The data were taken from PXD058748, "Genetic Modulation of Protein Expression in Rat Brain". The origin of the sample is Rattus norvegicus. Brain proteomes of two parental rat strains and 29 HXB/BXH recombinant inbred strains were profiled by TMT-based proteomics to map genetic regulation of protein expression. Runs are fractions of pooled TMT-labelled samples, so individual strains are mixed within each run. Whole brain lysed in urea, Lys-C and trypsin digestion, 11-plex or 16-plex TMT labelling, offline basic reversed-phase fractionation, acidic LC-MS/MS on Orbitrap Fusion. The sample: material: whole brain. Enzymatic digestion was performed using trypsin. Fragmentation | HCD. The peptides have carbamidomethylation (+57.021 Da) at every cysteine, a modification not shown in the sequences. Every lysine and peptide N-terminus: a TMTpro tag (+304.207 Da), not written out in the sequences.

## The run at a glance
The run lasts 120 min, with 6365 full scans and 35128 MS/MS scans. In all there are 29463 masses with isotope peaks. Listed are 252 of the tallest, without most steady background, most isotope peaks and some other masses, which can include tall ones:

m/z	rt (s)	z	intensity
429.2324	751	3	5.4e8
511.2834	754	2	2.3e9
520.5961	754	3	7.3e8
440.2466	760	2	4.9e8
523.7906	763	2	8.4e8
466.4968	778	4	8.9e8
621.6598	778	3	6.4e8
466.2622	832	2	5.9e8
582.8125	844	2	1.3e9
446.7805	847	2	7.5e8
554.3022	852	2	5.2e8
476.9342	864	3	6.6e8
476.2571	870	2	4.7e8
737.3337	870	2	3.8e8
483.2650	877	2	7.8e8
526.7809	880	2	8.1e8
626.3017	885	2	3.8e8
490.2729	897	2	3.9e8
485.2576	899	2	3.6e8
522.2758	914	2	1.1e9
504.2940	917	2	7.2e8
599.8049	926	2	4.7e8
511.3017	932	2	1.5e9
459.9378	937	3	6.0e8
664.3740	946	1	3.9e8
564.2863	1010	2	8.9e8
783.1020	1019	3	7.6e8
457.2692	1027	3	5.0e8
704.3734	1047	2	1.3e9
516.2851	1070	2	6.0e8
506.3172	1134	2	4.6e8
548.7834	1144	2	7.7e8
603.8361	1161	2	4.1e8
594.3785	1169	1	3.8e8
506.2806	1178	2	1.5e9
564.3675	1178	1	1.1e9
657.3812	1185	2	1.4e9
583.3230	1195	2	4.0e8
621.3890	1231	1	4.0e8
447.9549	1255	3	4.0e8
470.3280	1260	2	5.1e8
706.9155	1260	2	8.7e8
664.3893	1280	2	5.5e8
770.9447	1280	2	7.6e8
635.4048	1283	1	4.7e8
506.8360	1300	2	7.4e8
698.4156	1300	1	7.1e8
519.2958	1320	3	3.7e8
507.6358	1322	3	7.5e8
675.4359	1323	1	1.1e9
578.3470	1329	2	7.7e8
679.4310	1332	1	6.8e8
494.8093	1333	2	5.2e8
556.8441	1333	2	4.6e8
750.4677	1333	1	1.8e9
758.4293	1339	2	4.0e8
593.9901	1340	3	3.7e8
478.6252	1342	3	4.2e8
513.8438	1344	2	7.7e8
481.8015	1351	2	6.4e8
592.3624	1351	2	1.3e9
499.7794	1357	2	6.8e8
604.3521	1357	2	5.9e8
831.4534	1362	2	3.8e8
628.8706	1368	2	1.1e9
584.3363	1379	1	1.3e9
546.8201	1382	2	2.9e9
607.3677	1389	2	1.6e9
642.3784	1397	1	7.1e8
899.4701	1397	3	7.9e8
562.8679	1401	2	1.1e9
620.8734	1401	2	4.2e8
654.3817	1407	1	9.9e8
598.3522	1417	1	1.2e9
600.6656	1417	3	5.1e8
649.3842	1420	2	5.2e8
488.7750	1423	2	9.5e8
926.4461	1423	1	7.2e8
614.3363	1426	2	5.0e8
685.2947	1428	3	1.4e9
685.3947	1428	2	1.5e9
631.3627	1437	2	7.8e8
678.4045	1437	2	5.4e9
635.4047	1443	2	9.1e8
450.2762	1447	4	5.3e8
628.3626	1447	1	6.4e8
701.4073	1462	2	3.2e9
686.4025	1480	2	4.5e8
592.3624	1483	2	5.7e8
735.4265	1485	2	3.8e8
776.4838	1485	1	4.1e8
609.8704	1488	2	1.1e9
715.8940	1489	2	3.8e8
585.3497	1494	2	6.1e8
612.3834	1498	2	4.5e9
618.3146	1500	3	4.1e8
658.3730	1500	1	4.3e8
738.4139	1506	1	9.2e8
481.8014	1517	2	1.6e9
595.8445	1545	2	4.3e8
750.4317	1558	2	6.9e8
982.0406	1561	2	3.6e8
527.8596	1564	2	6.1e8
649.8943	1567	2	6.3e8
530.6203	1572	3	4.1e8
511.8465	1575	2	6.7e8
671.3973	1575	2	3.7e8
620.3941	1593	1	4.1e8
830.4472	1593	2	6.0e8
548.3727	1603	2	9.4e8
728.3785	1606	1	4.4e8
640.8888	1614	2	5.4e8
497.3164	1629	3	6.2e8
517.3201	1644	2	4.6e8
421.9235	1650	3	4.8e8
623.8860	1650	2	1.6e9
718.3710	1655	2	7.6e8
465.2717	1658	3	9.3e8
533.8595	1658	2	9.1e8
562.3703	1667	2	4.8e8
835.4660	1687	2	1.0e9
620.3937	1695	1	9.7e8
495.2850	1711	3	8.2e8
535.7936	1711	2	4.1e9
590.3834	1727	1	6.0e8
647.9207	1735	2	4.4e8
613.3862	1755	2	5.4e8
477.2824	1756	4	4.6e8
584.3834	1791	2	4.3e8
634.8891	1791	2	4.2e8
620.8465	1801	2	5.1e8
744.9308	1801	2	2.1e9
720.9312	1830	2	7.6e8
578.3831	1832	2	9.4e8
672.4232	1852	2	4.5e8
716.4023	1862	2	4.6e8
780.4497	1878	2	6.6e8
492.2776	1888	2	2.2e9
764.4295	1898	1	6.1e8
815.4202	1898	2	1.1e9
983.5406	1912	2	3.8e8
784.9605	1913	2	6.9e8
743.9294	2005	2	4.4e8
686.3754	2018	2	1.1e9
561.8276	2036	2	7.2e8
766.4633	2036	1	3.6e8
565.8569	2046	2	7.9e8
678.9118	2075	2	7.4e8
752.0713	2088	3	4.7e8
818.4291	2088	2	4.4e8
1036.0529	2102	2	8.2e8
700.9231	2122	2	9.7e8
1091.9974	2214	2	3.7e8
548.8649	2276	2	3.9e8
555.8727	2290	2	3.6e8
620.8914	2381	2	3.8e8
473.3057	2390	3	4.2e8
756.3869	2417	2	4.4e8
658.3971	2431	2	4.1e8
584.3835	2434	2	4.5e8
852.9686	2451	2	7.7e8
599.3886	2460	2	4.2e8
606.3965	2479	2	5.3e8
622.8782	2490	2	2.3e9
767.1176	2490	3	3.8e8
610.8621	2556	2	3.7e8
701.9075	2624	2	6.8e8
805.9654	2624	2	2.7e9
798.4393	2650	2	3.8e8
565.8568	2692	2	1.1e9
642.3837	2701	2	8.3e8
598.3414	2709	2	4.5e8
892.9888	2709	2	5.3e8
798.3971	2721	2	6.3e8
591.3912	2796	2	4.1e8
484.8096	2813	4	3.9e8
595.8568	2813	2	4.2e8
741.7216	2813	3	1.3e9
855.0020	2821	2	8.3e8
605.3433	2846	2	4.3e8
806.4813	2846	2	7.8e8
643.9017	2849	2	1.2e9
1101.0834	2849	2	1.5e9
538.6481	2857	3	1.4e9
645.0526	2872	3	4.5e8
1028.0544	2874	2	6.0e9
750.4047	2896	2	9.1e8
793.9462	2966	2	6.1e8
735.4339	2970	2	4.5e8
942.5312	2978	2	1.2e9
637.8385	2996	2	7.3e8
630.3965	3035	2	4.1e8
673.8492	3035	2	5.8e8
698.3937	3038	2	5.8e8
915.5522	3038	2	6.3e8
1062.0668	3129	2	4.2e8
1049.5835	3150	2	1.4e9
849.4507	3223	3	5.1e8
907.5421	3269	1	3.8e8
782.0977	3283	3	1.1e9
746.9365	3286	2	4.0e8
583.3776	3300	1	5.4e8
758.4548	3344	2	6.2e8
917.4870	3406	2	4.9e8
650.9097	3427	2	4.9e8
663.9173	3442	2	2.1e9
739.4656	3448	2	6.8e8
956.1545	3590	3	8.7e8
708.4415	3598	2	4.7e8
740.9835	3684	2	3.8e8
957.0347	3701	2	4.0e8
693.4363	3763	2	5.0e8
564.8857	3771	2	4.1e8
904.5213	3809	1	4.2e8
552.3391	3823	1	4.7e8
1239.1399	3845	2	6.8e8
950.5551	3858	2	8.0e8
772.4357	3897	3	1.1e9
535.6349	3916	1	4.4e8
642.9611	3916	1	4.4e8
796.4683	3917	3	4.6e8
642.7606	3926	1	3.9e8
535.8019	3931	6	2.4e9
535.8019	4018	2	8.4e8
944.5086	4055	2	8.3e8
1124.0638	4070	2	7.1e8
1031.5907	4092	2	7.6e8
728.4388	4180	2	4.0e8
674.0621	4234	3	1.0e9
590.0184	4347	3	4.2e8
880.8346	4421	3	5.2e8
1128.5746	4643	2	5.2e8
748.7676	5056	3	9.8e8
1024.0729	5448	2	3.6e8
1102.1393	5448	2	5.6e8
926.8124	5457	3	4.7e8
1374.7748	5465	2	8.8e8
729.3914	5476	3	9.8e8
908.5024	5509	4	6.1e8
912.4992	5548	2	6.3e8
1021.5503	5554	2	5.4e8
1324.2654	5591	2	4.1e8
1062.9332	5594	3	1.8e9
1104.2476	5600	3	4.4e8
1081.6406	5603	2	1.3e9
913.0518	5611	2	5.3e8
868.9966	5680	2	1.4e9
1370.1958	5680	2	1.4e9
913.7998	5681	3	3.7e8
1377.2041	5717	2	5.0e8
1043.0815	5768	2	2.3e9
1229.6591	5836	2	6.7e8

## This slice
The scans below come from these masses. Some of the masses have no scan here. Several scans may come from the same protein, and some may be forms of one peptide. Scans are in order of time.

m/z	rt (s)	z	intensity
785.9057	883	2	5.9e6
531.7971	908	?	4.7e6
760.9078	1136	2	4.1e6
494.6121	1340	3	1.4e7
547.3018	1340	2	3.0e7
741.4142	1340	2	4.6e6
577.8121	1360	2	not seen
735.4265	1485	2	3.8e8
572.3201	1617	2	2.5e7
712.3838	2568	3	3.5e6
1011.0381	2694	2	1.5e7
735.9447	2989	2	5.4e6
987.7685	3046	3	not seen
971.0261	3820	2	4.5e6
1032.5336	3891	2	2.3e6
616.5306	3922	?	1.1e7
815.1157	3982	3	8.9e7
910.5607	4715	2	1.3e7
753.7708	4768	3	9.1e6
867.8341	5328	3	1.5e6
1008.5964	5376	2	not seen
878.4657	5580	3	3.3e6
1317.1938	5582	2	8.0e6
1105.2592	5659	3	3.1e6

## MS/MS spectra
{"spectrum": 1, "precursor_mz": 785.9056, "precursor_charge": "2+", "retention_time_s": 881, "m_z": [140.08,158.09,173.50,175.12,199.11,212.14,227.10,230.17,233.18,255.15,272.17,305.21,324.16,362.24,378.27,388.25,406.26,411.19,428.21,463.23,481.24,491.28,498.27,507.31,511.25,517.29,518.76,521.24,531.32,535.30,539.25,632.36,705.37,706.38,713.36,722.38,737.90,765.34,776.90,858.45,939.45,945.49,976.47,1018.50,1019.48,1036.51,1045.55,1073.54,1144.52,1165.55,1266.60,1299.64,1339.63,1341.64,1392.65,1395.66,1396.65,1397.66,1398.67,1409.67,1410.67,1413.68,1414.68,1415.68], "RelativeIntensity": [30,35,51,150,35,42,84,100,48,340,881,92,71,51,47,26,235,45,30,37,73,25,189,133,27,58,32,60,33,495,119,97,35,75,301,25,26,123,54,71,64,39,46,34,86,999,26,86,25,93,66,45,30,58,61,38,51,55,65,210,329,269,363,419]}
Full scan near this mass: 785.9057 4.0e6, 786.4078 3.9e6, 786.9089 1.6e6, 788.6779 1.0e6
Rank 1: TEPPESQPEPR
Confidence in the match: 99%
Not ruled out: n/a
Labelled peaks: 175.12 [y1], 272.17 [y2], 498.27 [y4], 713.36 [y6], 939.45 [y8], 1036.51 [y9], 518.76 [y9^2], 1165.55 [y10], 406.26 [b1], 535.30 [b2], 632.36 [b3], 858.45 [b5], 945.49 [b6], 1073.54 [b7], 1299.64 [b9], 158.09 [y1-NH3], 255.15 [y2-NH3], 481.24 [y4-NH3], 1018.50 [y9-H2O], 1019.48 [y9-NH3], 517.29 [b2-H2O], 378.27 [a1], 507.31 [a2], 1045.55 [a7], 776.90 [precursor-H2O^2], 199.11 [int EP-CO], 227.10 [int EP], 324.16 [int EPP], 411.19 [int PPES], 539.25 [int PPESQ], 305.21 [cleaved tag]

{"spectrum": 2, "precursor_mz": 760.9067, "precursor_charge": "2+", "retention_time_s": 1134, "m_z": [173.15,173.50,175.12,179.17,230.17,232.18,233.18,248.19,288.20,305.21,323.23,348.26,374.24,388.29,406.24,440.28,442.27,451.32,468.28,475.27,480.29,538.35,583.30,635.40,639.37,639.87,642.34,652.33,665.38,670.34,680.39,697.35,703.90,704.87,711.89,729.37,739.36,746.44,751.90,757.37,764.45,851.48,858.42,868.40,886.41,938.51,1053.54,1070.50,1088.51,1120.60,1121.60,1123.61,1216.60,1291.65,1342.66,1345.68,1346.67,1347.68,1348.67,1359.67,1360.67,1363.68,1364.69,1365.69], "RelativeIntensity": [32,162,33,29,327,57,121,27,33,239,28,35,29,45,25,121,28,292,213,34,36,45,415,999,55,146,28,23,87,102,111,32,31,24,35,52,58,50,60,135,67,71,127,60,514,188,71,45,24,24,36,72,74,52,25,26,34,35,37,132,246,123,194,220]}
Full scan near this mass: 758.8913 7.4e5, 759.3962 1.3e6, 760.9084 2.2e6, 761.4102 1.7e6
Rank 1: YDSSEPSK
Confidence in the match: 99%
Not ruled out: n/a
Labelled peaks: 451.32 [y1], 538.35 [y2], 635.40 [y3], 764.45 [y4], 851.48 [y5], 938.51 [y6], 1053.54 [y7], 468.28 [b1], 583.30 [b2], 670.34 [b3], 757.37 [b4], 886.41 [b5], 1070.50 [b7], 746.44 [y4-H2O], 652.33 [b3-H2O], 739.36 [b4-H2O], 868.40 [b5-H2O], 440.28 [a1], 642.34 [a3], 729.37 [a4], 858.42 [a5], 751.90 [precursor-H2O^2], 305.21 [cleaved tag]

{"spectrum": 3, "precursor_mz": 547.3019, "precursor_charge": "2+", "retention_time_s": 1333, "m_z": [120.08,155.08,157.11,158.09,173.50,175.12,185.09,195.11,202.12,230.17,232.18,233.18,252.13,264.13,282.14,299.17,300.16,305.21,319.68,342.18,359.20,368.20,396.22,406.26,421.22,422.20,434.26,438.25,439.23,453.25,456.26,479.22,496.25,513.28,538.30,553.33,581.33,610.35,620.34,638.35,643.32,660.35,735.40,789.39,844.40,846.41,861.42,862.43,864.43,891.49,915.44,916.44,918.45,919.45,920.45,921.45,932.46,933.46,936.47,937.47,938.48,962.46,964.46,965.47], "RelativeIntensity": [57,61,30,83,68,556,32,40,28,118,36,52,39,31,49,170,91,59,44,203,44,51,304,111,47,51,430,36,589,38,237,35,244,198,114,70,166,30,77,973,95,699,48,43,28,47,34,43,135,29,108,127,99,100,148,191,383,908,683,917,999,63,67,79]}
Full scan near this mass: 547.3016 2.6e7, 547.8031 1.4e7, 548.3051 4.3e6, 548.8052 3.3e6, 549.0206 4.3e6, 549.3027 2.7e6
Rank 1: EFGPPSR
Confidence in the match: 99%
Not ruled out: n/a
Labelled peaks: 175.12 [y1], 359.20 [y3], 456.26 [y4], 513.28 [y5], 660.35 [y6], 434.26 [b1], 581.33 [b2], 638.35 [b3], 735.40 [b4], 157.11 [y1-H2O], 158.09 [y1-NH3], 342.18 [y3-NH3], 438.25 [y4-H2O], 439.23 [y4-NH3], 496.25 [y5-NH3], 643.32 [y6-NH3], 620.34 [b3-H2O], 406.26 [a1], 553.33 [a2], 610.35 [a3], 538.30 [precursor-H2O^2], 155.08 [int GP], 185.09 [int PS], 195.11 [int PP], 252.13 [int GPP], 264.13 [int PPS-H2O], 282.14 [int PPS], 120.08 [immonium F], 305.21 [cleaved tag]

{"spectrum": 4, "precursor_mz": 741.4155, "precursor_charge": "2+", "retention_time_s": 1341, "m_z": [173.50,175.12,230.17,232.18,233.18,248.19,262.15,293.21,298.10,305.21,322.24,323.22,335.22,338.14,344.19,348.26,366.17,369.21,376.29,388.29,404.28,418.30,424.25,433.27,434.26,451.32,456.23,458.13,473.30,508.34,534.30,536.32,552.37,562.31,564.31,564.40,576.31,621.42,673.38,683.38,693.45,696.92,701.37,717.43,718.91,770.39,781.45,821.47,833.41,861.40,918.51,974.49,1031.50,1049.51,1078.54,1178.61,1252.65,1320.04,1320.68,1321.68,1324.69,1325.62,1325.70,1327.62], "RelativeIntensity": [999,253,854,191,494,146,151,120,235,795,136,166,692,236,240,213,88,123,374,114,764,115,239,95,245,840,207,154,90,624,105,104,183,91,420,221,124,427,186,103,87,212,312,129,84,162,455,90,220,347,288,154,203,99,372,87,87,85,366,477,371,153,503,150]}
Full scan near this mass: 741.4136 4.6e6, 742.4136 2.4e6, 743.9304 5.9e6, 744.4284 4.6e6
Rank 1: VCHCLGK
Confidence in the match: 99%
Not ruled out: n/a
Labelled peaks: 451.32 [y1], 508.34 [y2], 621.42 [y3], 781.45 [y4], 918.51 [y5], 1078.54 [y6], 404.28 [b1], 564.31 [b2], 701.37 [b3], 861.40 [b4], 974.49 [b5], 1031.50 [b6], 376.29 [a1], 536.32 [a2], 673.38 [a3], 833.41 [a4], 458.13 [int CHC], 305.21 [cleaved tag]

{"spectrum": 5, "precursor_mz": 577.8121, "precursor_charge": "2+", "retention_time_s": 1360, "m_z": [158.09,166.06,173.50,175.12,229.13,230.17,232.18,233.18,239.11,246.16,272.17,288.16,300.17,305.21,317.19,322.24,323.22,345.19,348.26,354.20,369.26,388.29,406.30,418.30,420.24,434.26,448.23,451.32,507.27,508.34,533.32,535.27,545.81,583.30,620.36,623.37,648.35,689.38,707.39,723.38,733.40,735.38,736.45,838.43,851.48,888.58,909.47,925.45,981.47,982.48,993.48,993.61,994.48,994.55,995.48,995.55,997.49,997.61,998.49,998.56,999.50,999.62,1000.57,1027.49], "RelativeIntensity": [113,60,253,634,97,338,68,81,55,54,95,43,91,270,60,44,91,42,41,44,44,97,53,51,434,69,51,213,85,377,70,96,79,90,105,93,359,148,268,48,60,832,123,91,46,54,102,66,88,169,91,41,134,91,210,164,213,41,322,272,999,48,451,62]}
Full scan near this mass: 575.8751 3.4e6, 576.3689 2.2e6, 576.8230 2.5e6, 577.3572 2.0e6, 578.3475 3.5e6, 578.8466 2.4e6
Rank 1: DSLSMAAR
Confidence in the match: 99%
Not ruled out: n/a
Labelled peaks: 175.12 [y1], 246.16 [y2], 317.19 [y3], 448.23 [y4], 535.27 [y5], 648.35 [y6], 735.38 [y7], 420.24 [b1], 507.27 [b2], 620.36 [b3], 707.39 [b4], 838.43 [b5], 909.47 [b6], 158.09 [y1-NH3], 229.13 [y2-NH3], 300.17 [y3-NH3], 689.38 [b4-H2O], 288.16 [int SLS], 305.21 [cleaved tag]

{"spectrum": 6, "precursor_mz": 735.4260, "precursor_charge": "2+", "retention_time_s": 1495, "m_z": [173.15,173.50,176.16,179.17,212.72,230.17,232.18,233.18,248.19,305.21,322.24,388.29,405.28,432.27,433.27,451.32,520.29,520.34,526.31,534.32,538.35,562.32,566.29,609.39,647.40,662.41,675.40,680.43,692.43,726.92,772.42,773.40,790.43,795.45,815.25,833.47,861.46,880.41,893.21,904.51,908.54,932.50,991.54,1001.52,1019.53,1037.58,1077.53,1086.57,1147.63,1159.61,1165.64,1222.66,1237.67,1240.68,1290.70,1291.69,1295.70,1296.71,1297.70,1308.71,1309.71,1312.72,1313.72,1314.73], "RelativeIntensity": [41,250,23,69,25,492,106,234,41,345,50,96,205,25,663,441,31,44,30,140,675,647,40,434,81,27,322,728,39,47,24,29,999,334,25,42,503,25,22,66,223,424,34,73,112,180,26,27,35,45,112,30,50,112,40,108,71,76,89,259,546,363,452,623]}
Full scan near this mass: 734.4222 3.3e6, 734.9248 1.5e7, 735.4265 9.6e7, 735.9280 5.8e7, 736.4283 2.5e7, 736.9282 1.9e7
Rank 1: QEVEAASK
Confidence in the match: 60%
Not ruled out: QVEEAASK, 15%; something unlisted, 25%
The peaks leave doubt about the order of one residue pair.
Labelled peaks for the leading candidate: 451.32 [y1], 538.35 [y2], 609.39 [y3], 680.43 [y4], 908.54 [y6], 1037.58 [y7], 433.27 [b1], 562.32 [b2], 790.43 [b4], 861.46 [b5], 932.50 [b6], 1019.53 [b7], 520.34 [y2-H2O], 662.41 [y4-H2O], 772.42 [b4-H2O], 773.40 [b4-NH3], 1001.52 [b7-H2O], 405.28 [a1], 534.32 [a2], 833.47 [a5], 904.51 [a6], 991.54 [a7], 726.92 [precursor-NH3^2], 305.21 [cleaved tag]

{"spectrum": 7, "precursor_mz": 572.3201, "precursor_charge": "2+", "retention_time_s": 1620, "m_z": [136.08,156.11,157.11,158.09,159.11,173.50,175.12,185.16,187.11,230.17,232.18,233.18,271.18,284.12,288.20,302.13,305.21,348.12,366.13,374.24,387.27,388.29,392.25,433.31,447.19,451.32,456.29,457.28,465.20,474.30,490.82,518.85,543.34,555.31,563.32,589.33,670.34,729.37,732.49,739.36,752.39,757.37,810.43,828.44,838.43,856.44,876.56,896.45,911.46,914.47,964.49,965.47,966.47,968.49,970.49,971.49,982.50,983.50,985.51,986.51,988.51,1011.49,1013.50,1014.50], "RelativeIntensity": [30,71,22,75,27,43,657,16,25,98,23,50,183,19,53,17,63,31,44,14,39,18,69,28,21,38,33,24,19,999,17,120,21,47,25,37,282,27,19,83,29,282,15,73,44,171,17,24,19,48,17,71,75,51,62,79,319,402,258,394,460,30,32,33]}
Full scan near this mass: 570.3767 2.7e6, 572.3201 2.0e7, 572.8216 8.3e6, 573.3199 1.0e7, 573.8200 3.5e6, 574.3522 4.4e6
Rank 1: SYDSVIR
Confidence in the match: 99%
Not ruled out: n/a
Labelled peaks: 175.12 [y1], 288.20 [y2], 387.27 [y3], 474.30 [y4], 589.33 [y5], 752.39 [y6], 392.25 [b1], 555.31 [b2], 670.34 [b3], 757.37 [b4], 856.44 [b5], 157.11 [y1-H2O], 158.09 [y1-NH3], 271.18 [y2-NH3], 456.29 [y4-H2O], 457.28 [y4-NH3], 739.36 [b4-H2O], 838.43 [b5-H2O], 729.37 [a4], 828.44 [a5], 563.32 [precursor-H2O^2], 159.11 [int SV-CO], 187.11 [int SV], 284.12 [int DSV-H2O], 302.13 [int DSV], 348.12 [int YDS-H2O], 366.13 [int YDS], 465.20 [int YDSV], 136.08 [immonium Y], 305.21 [cleaved tag]

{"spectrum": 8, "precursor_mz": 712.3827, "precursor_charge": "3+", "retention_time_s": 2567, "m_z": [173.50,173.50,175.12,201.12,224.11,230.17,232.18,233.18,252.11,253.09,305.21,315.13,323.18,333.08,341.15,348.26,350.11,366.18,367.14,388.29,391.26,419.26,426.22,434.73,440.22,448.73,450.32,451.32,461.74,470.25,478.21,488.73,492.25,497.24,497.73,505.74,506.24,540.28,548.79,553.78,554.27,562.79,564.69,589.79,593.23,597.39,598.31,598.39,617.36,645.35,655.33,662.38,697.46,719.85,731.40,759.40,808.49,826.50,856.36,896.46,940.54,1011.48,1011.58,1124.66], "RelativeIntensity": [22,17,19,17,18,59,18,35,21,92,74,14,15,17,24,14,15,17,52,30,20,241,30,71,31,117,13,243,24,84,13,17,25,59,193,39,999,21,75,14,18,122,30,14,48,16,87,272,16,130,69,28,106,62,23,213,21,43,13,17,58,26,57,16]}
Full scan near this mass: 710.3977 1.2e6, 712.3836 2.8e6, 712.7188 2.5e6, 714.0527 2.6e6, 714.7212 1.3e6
Rank 1: NPENHDIANEVFK
Confidence in the match: 99%
Not ruled out: n/a
Labelled peaks: 451.32 [y1], 598.39 [y2], 697.46 [y3], 826.50 [y4], 940.54 [y5], 1011.58 [y6], 1124.66 [y7], 419.26 [b1], 645.35 [b3], 759.40 [b4], 896.46 [b5], 448.73 [b5^2], 1011.48 [b6], 506.24 [b6^2], 562.79 [b7^2], 598.31 [b8^2], 655.33 [b9^2], 719.85 [b10^2], 808.49 [y4-H2O], 440.22 [b5-NH3^2], 497.24 [b6-H2O^2], 497.73 [b6-NH3^2], 553.78 [b7-H2O^2], 554.27 [b7-NH3^2], 589.79 [b8-NH3^2], 391.26 [a1], 617.36 [a3], 731.40 [a4], 224.11 [int NH-CO], 252.11 [int NH], 253.09 [int HD], 315.13 [int ANE], 341.15 [int PEN], 366.18 [int HDI], 367.14 [int NHD], 478.21 [int PENH], 593.23 [int PENHD], 305.21 [cleaved tag]

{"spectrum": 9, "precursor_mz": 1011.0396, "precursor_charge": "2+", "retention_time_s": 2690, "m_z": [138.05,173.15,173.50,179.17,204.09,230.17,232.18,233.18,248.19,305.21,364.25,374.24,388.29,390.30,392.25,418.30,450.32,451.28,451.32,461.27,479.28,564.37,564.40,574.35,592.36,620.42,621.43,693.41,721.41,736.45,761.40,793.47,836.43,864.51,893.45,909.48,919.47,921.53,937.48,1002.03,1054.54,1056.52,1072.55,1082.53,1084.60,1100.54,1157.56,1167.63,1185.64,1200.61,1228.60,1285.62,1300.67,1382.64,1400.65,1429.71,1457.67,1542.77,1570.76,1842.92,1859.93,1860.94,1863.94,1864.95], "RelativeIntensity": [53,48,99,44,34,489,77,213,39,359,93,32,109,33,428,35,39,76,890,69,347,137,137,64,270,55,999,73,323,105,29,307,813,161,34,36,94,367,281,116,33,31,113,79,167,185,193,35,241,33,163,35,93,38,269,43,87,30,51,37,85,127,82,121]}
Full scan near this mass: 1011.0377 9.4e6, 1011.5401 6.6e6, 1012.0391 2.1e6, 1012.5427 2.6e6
Rank 1: SSLEDTYGAGDGLK
Confidence in the match: 99%
Not ruled out: n/a
Labelled peaks: 451.32 [y1], 564.40 [y2], 621.43 [y3], 736.45 [y4], 793.47 [y5], 864.51 [y6], 921.53 [y7], 461.27 [y7^2], 1084.60 [y8], 1185.64 [y9], 1300.67 [y10], 1429.71 [y11], 392.25 [b1], 479.28 [b2], 592.36 [b3], 721.41 [b4], 836.43 [b5], 937.48 [b6], 1100.54 [b7], 1157.56 [b8], 1228.60 [b9], 1285.62 [b10], 1400.65 [b11], 1457.67 [b12], 1570.76 [b13], 1167.63 [y9-H2O], 574.35 [b3-H2O], 919.47 [b6-H2O], 1082.53 [b7-H2O], 1382.64 [b11-H2O], 364.25 [a1], 451.28 [a2], 564.37 [a3], 693.41 [a4], 909.48 [a6], 1072.55 [a7], 1200.61 [a9], 1002.03 [precursor-H2O^2], 305.21 [cleaved tag]

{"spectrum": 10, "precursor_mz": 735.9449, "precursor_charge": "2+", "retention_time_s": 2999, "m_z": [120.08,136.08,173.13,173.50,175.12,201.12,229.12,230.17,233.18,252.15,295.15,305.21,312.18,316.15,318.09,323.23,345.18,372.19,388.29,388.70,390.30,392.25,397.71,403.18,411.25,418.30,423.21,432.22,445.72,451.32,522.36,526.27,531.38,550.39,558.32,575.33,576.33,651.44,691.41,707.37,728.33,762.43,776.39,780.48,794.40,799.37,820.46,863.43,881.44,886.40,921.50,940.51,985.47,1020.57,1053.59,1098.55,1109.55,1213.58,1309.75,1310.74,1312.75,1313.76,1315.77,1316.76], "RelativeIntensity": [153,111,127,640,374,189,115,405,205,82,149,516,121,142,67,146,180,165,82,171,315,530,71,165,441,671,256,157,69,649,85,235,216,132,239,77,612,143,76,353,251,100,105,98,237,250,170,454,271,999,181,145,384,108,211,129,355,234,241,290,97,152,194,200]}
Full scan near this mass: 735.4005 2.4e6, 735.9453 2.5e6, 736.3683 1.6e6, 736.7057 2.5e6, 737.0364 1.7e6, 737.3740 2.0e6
Rank 1: ILCETVK
Confidence in the match: 99%
Not ruled out: n/a
Labelled peaks: 451.32 [y1], 550.39 [y2], 651.44 [y3], 780.48 [y4], 940.51 [y5], 1053.59 [y6], 418.30 [b1], 531.38 [b2], 691.41 [b3], 820.46 [b4], 921.50 [b5], 1020.57 [b6], 390.30 [a1], 305.21 [cleaved tag]
Probable co-eluting peptide: SPSMSSIDLVSASDDVHR, 3+, precursor 736.37. Ions: 175.12 [y1], 312.18 [y2], 411.25 [y3], 526.27 [y4], 576.33 [b3], 707.37 [b4], 728.33 [y6], 794.40 [b5], 799.37 [y7], 881.44 [b6], 886.40 [y8], 985.47 [y9], 1098.55 [y10], 1109.55 [b8], 1213.58 [y11]

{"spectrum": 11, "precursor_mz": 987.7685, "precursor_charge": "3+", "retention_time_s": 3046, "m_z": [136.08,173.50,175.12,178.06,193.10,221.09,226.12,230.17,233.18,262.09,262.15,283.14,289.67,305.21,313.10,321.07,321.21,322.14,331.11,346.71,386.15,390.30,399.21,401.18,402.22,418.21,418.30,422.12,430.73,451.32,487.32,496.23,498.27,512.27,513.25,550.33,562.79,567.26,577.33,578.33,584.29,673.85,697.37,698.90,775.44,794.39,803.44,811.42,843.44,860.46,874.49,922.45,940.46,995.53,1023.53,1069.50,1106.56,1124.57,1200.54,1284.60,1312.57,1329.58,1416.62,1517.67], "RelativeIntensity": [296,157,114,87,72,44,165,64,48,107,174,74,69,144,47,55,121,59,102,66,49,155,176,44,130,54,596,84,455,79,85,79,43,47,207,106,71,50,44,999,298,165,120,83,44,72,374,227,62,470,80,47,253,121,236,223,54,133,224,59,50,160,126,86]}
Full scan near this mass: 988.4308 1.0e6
Rank 1: ICPQGYTCCTSEMEENLANHSR
Confidence in the match: 99%
Not ruled out: n/a
Labelled peaks: 175.12 [y1], 262.15 [y2], 399.21 [y3], 513.25 [y4], 584.29 [y5], 697.37 [y6], 811.42 [y7], 940.46 [y8], 1069.50 [y9], 1200.54 [y10], 1329.58 [y11], 1416.62 [y12], 1517.67 [y13], 418.30 [b1], 578.33 [b2], 803.44 [b4], 860.46 [b5], 1023.53 [b6], 1124.57 [b7], 1284.60 [b8], 496.23 [y4-NH3], 567.26 [y5-NH3], 794.39 [y7-NH3], 922.45 [y8-H2O], 1312.57 [y11-NH3], 843.44 [b5-NH3], 1106.56 [b7-H2O], 390.30 [a1], 550.33 [a2], 775.44 [a4], 995.53 [a6], 193.10 [int GY-CO], 221.09 [int GY], 226.12 [int PQ], 262.09 [int TC], 283.14 [int PQG], 321.07 [int CC], 322.14 [int GYT], 386.15 [int CPQ], 422.12 [int TCC], 136.08 [immonium Y], 305.21 [cleaved tag]

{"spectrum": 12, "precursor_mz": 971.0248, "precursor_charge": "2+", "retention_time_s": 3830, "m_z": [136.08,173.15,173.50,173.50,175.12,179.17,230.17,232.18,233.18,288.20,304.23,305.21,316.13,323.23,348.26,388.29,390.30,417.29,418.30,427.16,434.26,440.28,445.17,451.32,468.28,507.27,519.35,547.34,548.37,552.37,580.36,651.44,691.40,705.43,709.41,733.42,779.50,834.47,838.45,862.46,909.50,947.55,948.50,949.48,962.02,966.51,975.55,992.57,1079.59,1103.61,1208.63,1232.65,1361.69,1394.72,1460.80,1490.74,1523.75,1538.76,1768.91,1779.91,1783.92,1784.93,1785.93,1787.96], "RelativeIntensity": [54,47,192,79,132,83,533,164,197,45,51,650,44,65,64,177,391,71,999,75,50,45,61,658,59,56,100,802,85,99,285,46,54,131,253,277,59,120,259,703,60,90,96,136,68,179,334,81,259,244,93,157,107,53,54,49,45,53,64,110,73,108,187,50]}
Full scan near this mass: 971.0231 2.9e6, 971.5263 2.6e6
Rank 1: LEWELQEEEK
Confidence in the match: 99%
Not ruled out: n/a
Labelled peaks: 451.32 [y1], 580.36 [y2], 709.41 [y3], 838.45 [y4], 966.51 [y5], 1079.59 [y6], 1208.63 [y7], 1394.72 [y8], 1523.75 [y9], 418.30 [b1], 547.34 [b2], 733.42 [b3], 862.46 [b4], 975.55 [b5], 1103.61 [b6], 1232.65 [b7], 1361.69 [b8], 1490.74 [b9], 691.40 [y3-H2O], 948.50 [y5-H2O], 949.48 [y5-NH3], 390.30 [a1], 519.35 [a2], 705.43 [a3], 834.47 [a4], 947.55 [a5], 962.02 [precursor-H2O^2], 316.13 [int EW], 427.16 [int EWE-H2O], 445.17 [int EWE], 305.21 [cleaved tag]

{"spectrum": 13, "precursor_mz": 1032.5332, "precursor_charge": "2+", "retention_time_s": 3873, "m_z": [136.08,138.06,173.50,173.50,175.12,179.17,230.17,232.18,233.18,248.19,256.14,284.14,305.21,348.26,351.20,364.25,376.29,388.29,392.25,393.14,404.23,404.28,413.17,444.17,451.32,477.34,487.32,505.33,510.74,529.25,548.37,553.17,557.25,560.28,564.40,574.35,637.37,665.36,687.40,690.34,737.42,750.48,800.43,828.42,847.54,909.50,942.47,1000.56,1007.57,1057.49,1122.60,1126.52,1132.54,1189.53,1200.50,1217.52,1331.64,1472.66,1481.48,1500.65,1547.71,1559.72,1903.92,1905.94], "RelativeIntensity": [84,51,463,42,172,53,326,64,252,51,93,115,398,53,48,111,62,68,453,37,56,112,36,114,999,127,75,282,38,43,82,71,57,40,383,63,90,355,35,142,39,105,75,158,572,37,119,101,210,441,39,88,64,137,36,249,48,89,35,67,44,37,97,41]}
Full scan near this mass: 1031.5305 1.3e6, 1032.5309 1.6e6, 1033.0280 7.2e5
Rank 1: SLCYNDCPWIK
Confidence in the match: 99%
Not ruled out: n/a
Labelled peaks: 451.32 [y1], 564.40 [y2], 750.48 [y3], 847.54 [y4], 1007.57 [y5], 1122.60 [y6], 1559.72 [y9], 392.25 [b1], 505.33 [b2], 665.36 [b3], 828.42 [b4], 942.47 [b5], 1057.49 [b6], 1217.52 [b7], 1500.65 [b9], 487.32 [b2-H2O], 1200.50 [b7-NH3], 364.25 [a1], 477.34 [a2], 637.37 [a3], 800.43 [a4], 1189.53 [a7], 1472.66 [a9], 256.14 [int PW-CO], 284.14 [int PW], 393.14 [int YND], 444.17 [int CPW], 553.17 [int CYND], 557.25 [int CPWI], 136.08 [immonium Y], 305.21 [cleaved tag]

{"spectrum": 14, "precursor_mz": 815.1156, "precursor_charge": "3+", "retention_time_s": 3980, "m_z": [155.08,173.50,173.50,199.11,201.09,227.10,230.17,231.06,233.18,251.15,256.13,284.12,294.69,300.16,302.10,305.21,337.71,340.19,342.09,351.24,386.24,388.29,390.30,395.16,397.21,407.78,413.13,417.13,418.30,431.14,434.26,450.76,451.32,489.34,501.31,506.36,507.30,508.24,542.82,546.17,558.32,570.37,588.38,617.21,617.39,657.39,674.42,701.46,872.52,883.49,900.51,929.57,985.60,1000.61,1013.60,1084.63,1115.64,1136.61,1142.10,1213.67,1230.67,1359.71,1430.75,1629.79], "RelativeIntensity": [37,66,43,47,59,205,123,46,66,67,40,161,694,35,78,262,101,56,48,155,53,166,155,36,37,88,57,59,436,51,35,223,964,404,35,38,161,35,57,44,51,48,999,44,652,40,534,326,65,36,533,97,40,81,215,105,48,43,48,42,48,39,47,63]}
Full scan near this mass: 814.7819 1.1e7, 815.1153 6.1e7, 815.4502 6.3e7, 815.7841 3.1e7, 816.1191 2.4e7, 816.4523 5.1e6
Rank 1: LAQGPELAEDDADLLHK
Confidence in the match: 99%
Not ruled out: n/a
Labelled peaks: 451.32 [y1], 588.38 [y2], 294.69 [y2^2], 701.46 [y3], 351.24 [y3^2], 407.78 [y4^2], 929.57 [y5], 1000.61 [y6], 1115.64 [y7], 558.32 [y7^2], 1230.67 [y8], 1359.71 [y9], 1430.75 [y10], 418.30 [b1], 489.34 [b2], 617.39 [b3], 674.42 [b4], 900.51 [b6], 1013.60 [b7], 1084.63 [b8], 1213.67 [b9], 1629.79 [b13], 570.37 [y2-H2O], 657.39 [b4-NH3], 883.49 [b6-NH3], 390.30 [a1], 872.52 [a6], 985.60 [a7], 155.08 [int GP], 199.11 [int PE-CO], 201.09 [int AE], 227.10 [int PE], 231.06 [int DD], 251.15 [int LH], 284.12 [int GPE], 300.16 [int ADL], 302.10 [int DDA], 340.19 [int PEL], 397.21 [int GPEL], 417.13 [int DDAD], 431.14 [int AEDD], 305.21 [cleaved tag]

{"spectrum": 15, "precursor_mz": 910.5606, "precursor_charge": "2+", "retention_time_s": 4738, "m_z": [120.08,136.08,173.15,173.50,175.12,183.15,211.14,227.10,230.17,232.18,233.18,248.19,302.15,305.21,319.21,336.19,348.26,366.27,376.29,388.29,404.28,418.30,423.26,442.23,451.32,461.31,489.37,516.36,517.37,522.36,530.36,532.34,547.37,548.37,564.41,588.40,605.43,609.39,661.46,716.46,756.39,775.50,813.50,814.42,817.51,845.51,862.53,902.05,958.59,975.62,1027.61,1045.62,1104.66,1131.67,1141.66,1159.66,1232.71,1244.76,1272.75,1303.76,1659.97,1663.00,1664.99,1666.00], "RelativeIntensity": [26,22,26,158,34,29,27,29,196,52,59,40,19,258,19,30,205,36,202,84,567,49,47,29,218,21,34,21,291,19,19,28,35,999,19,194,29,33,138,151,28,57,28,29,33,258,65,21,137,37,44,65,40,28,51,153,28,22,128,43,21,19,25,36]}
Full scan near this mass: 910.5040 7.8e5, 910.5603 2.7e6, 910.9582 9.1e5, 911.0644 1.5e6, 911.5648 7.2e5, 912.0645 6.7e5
Rank 1: VIAQELSNLPK
Confidence in the match: 99%
Not ruled out: n/a
Labelled peaks: 451.32 [y1], 548.37 [y2], 661.46 [y3], 775.50 [y4], 862.53 [y5], 975.62 [y6], 1104.66 [y7], 1232.71 [y8], 1303.76 [y9], 404.28 [b1], 517.37 [b2], 588.40 [b3], 716.46 [b4], 845.51 [b5], 958.59 [b6], 1045.62 [b7], 1159.66 [b8], 1272.75 [b9], 530.36 [y2-H2O], 423.26 [y5-NH3^2], 1027.61 [b7-H2O], 1141.66 [b8-H2O], 376.29 [a1], 489.37 [a2], 817.51 [a5], 1131.67 [a8], 1244.76 [a9], 902.05 [precursor-NH3^2], 183.15 [int LP-CO], 211.14 [int LP], 442.23 [int IAQE], 305.21 [cleaved tag]

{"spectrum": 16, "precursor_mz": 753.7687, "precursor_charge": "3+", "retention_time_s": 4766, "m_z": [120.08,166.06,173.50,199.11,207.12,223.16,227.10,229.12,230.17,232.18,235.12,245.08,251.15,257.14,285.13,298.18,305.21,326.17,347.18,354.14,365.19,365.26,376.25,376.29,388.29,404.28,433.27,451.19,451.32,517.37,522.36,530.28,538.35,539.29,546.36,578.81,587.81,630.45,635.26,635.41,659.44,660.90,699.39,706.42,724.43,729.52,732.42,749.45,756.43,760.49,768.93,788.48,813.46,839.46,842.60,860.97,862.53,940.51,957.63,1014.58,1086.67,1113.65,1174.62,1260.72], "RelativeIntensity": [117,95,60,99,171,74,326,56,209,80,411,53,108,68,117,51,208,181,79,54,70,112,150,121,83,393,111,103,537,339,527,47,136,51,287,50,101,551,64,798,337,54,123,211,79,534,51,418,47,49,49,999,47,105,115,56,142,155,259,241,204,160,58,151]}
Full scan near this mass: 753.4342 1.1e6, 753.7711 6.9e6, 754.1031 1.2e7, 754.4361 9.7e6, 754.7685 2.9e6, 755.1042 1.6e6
Rank 1: AGLLEPEVFHLNPSK
Confidence in the match: 99%
Not ruled out: n/a
Labelled peaks: 451.32 [y1], 538.35 [y2], 635.41 [y3], 749.45 [y4], 862.53 [y5], 376.25 [b1], 433.27 [b2], 546.36 [b3], 659.44 [b4], 788.48 [b5], 1014.58 [b7], 1113.65 [b8], 1260.72 [b9], 699.39 [b10^2], 732.42 [y4-NH3], 760.49 [a5], 199.11 [int EP-CO], 223.16 [int HL-CO], 227.10 [int EP], 229.12 [int EV], 251.15 [int HL], 257.14 [int FH-CO], 285.13 [int FH], 326.17 [int PEV], 365.19 [int HLN], 120.08 [immonium F], 305.21 [cleaved tag]

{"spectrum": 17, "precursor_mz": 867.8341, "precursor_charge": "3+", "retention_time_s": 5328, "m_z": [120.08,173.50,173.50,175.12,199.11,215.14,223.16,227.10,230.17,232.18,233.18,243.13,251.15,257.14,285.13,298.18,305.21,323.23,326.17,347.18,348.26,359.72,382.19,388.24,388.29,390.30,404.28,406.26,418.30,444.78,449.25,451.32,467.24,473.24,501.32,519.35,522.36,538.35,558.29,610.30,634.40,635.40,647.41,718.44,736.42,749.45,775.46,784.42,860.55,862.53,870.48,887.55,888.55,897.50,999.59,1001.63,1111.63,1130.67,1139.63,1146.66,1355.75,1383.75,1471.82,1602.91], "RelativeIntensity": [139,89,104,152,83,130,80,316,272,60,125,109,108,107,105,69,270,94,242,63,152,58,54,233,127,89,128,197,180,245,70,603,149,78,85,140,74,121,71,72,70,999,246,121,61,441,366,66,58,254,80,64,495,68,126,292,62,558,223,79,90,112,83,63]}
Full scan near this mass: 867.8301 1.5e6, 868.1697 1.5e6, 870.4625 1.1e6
Against scan 16, the neutral mass is about 342.20 Da heavier. Recurring here: scan 16's y1, y2, y3, y4 and y5. Moved by the same mass: that scan's b1 to 718.44 (b4 here), b2 to 775.46 (b5 here), b3 to 888.55 (b6 here), b4 to 1001.63 (b7 here), b5 to 1130.67 (b8 here).
Rank 1: TLQAGLLEPEVFHLNPSK
Confidence in the match: 99%
Not ruled out: n/a
Labelled peaks: 451.32 [y1], 538.35 [y2], 635.40 [y3], 749.45 [y4], 862.53 [y5], 999.59 [y6], 1146.66 [y7], 1471.82 [y10], 736.42 [y10^2], 406.26 [b1], 519.35 [b2], 647.41 [b3], 718.44 [b4], 775.46 [b5], 888.55 [b6], 1001.63 [b7], 1130.67 [b8], 1602.91 [b12], 870.48 [b13^2], 860.55 [a6], 199.11 [int EP-CO], 215.14 [int LE-CO], 223.16 [int HL-CO], 227.10 [int EP], 243.13 [int LE], 251.15 [int HL], 257.14 [int FH-CO], 285.13 [int FH], 326.17 [int PEV], 473.24 [int PEVF], 610.30 [int PEVFH], 120.08 [immonium F], 305.21 [cleaved tag]

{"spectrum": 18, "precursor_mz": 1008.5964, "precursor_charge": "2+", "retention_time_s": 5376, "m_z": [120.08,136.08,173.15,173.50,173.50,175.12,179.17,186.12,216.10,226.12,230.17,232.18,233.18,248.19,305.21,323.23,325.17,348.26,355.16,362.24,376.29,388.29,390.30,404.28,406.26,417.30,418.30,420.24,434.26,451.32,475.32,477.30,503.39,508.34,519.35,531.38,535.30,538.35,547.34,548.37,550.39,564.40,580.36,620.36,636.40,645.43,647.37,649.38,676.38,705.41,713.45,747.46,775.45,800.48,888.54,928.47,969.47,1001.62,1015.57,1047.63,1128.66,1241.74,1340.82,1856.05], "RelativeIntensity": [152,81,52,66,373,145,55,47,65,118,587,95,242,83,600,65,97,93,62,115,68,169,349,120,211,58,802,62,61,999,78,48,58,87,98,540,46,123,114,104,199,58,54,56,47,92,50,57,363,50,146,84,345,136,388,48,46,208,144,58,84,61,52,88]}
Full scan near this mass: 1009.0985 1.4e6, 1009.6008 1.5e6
Rank 1: IEEVLLSQSYVK
Confidence in the match: 99%
Not ruled out: n/a
Labelled peaks: 451.32 [y1], 550.39 [y2], 713.45 [y3], 800.48 [y4], 1015.57 [y6], 1128.66 [y7], 1241.74 [y8], 1340.82 [y9], 418.30 [b1], 547.34 [b2], 676.38 [b3], 775.45 [b4], 888.54 [b5], 1001.62 [b6], 390.30 [a1], 519.35 [a2], 747.46 [a4], 216.10 [int SQ], 136.08 [immonium Y], 305.21 [cleaved tag]

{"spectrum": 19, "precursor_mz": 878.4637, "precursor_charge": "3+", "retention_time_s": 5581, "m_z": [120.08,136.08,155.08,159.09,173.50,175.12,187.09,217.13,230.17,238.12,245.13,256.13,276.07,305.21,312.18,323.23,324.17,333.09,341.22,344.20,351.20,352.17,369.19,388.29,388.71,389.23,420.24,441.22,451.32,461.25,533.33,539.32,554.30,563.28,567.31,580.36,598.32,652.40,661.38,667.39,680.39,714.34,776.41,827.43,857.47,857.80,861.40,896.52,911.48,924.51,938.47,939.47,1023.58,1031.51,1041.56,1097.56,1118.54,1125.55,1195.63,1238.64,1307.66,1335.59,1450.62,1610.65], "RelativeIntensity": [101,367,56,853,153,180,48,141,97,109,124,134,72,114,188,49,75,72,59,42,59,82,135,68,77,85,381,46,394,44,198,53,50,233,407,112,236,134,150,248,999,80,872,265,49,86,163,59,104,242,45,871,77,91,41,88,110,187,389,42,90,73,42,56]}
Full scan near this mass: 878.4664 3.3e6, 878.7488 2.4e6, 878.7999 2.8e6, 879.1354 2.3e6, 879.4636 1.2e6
Rank 1: DIQDYWISLPGTLCSEK
Confidence in the match: 99%
Not ruled out: n/a
Labelled peaks: 451.32 [y1], 580.36 [y2], 667.39 [y3], 827.43 [y4], 1041.56 [y6], 1195.63 [y8], 598.32 [y8^2], 420.24 [b1], 533.33 [b2], 661.38 [b3], 776.41 [b4], 939.47 [b5], 1125.55 [b6], 1238.64 [b7], 1307.66 [b8-H2O], 911.48 [a5], 1097.56 [a6], 155.08 [int PG], 238.12 [int PGT-H2O], 256.13 [int PGT], 136.08 [immonium Y], 159.09 [immonium W], 305.21 [cleaved tag]

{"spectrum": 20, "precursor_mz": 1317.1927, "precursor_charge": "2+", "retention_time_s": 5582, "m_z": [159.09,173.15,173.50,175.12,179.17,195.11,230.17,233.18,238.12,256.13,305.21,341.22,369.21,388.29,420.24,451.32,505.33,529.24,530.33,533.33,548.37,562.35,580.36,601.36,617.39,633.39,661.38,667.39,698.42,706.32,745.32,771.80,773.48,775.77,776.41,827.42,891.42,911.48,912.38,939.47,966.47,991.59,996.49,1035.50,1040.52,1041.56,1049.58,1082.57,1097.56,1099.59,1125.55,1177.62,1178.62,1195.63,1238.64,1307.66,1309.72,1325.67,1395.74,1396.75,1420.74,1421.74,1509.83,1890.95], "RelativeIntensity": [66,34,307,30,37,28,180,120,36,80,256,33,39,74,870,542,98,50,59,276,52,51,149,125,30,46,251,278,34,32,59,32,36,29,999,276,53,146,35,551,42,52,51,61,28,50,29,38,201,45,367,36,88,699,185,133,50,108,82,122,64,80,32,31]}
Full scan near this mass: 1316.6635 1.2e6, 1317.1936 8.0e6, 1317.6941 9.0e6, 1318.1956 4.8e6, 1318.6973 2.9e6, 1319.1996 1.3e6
The same neutral mass as scan 19, at another charge and at about the same time. Recurring here: scan 19's b6, b7, y1, y2, y3, y4, y6 and y8.
Rank 1: DIQDYWISLPGTLCSEK
Confidence in the match: 99%
Not ruled out: n/a
Labelled peaks: 451.32 [y1], 580.36 [y2], 667.39 [y3], 827.42 [y4], 1041.56 [y6], 1195.63 [y8], 1395.74 [y10], 420.24 [b1], 533.33 [b2], 661.38 [b3], 776.41 [b4], 939.47 [b5], 1125.55 [b6], 1238.64 [b7], 1325.67 [b8], 562.35 [y2-H2O], 1177.62 [y8-H2O], 1307.66 [b8-H2O], 1420.74 [b9-H2O], 505.33 [a2], 633.39 [a3], 911.48 [a5], 1097.56 [a6], 238.12 [int PGT-H2O], 256.13 [int PGT], 369.21 [int LPGT], 529.24 [int PGTLC], 159.09 [immonium W], 305.21 [cleaved tag], 1396.75 [y10 isotope], 1421.74 [b9-H2O isotope]

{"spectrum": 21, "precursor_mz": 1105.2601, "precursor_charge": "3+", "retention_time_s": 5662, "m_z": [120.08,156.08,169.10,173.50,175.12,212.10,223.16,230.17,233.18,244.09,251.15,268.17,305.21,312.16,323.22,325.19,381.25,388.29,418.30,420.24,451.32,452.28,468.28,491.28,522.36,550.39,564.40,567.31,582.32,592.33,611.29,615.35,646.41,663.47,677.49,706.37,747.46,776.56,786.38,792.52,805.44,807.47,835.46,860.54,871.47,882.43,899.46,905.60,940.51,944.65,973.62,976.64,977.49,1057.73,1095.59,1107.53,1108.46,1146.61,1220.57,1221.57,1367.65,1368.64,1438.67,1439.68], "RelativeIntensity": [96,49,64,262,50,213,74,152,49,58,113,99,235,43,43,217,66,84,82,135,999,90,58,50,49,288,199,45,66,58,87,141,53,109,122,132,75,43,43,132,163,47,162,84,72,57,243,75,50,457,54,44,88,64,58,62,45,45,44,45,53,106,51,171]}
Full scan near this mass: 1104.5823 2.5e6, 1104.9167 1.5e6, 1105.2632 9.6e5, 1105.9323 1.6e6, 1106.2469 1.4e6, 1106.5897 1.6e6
Rank 1: YNM(+15.99)GLPVDFDQYNELHLPAVILK
Confidence in the match: 99%
Not ruled out: n/a
Labelled peaks: 451.32 [y1], 564.40 [y2], 677.49 [y3], 776.56 [y4], 944.65 [y6], 1057.73 [y7], 468.28 [b1], 582.32 [b2], 786.38 [b4], 899.46 [b5], 1095.59 [b7], 835.46 [b5-CH4SO], 882.43 [b5-NH3], 1146.61 [b8-CH4SO], 871.47 [a5], 268.17 [int GLP], 312.16 [int PVD], 381.25 [int LPAV], 120.08 [immonium F], 305.21 [cleaved tag]
Probable co-eluting peptide: DATNVGDEGGFAPNILENSEALELVK, 3+, precursor 1104.25. Ions: 491.28 [b2], 550.39 [y2], 592.33 [b3], 663.47 [y3], 706.37 [b4], 792.52 [y4], 805.44 [b5], 905.60 [y5], 976.64 [y6], 977.49 [b7], 1220.57 [b10], 1367.65 [b11], 1438.67 [b12]

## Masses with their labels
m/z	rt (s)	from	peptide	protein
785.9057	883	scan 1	TEPPESQPEPR	Zfp512
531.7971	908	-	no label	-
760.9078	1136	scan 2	YDSSEPSK	Sacs
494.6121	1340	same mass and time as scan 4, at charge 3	VCHCLGK	Plp1
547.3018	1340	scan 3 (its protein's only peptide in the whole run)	EFGPPSR	Kif2a (rests on one peptide)
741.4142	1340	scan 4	VCHCLGK	Plp1
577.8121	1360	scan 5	DSLSMAAR	Pfas
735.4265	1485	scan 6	QEVEAASK (uncertain)	-
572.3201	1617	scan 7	SYDSVIR	Grm3
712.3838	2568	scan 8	NPENHDIANEVFK	Sacs
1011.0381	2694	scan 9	SSLEDTYGAGDGLK	Iqsec2
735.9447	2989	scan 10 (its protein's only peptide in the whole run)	ILCETVK	Dgkh (rests on one peptide)
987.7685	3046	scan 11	ICPQGYTCCTSEMEENLANHSR	Gpc1
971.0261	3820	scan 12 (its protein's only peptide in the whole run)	LEWELQEEEK	Syf2 (rests on one peptide)
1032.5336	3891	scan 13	SLCYNDCPWIK	Sacs
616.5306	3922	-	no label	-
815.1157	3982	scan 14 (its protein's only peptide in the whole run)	LAQGPELAEDDADLLHK	Wasf1 (rests on one peptide)
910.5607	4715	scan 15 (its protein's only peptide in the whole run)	VIAQELSNLPK	Ptprn2 (rests on one peptide)
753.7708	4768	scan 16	AGLLEPEVFHLNPSK	Cpt2
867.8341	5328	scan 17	TLQAGLLEPEVFHLNPSK	Cpt2
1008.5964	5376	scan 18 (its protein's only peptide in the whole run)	IEEVLLSQSYVK	Sbno1 (rests on one peptide)
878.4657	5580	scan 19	DIQDYWISLPGTLCSEK	Gpc1
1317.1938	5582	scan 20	DIQDYWISLPGTLCSEK	Gpc1
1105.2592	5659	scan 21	YNM(+15.99)GLPVDFDQYNELHLPAVILK	Arhgap1

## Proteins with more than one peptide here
- Scans 2, 8 and 13: 3 peptides of Sacsin (Sacs, D4A1D3). These scans cover residues 2475-2485, 4153-4160 and 4352-4364 of its 4590 residues.
- Scans 11, 19 and 20: 2 peptides of Glypican-1 (Gpc1, P35053). These scans cover residues 61-82 and 388-404 of its 558 residues.
- Scans 16 and 17: 2 peptides of Carnitine O-palmitoyltransferase 2, mitochondrial (Cpt2, P18886). These scans cover residues 165-182 of its 658 residues.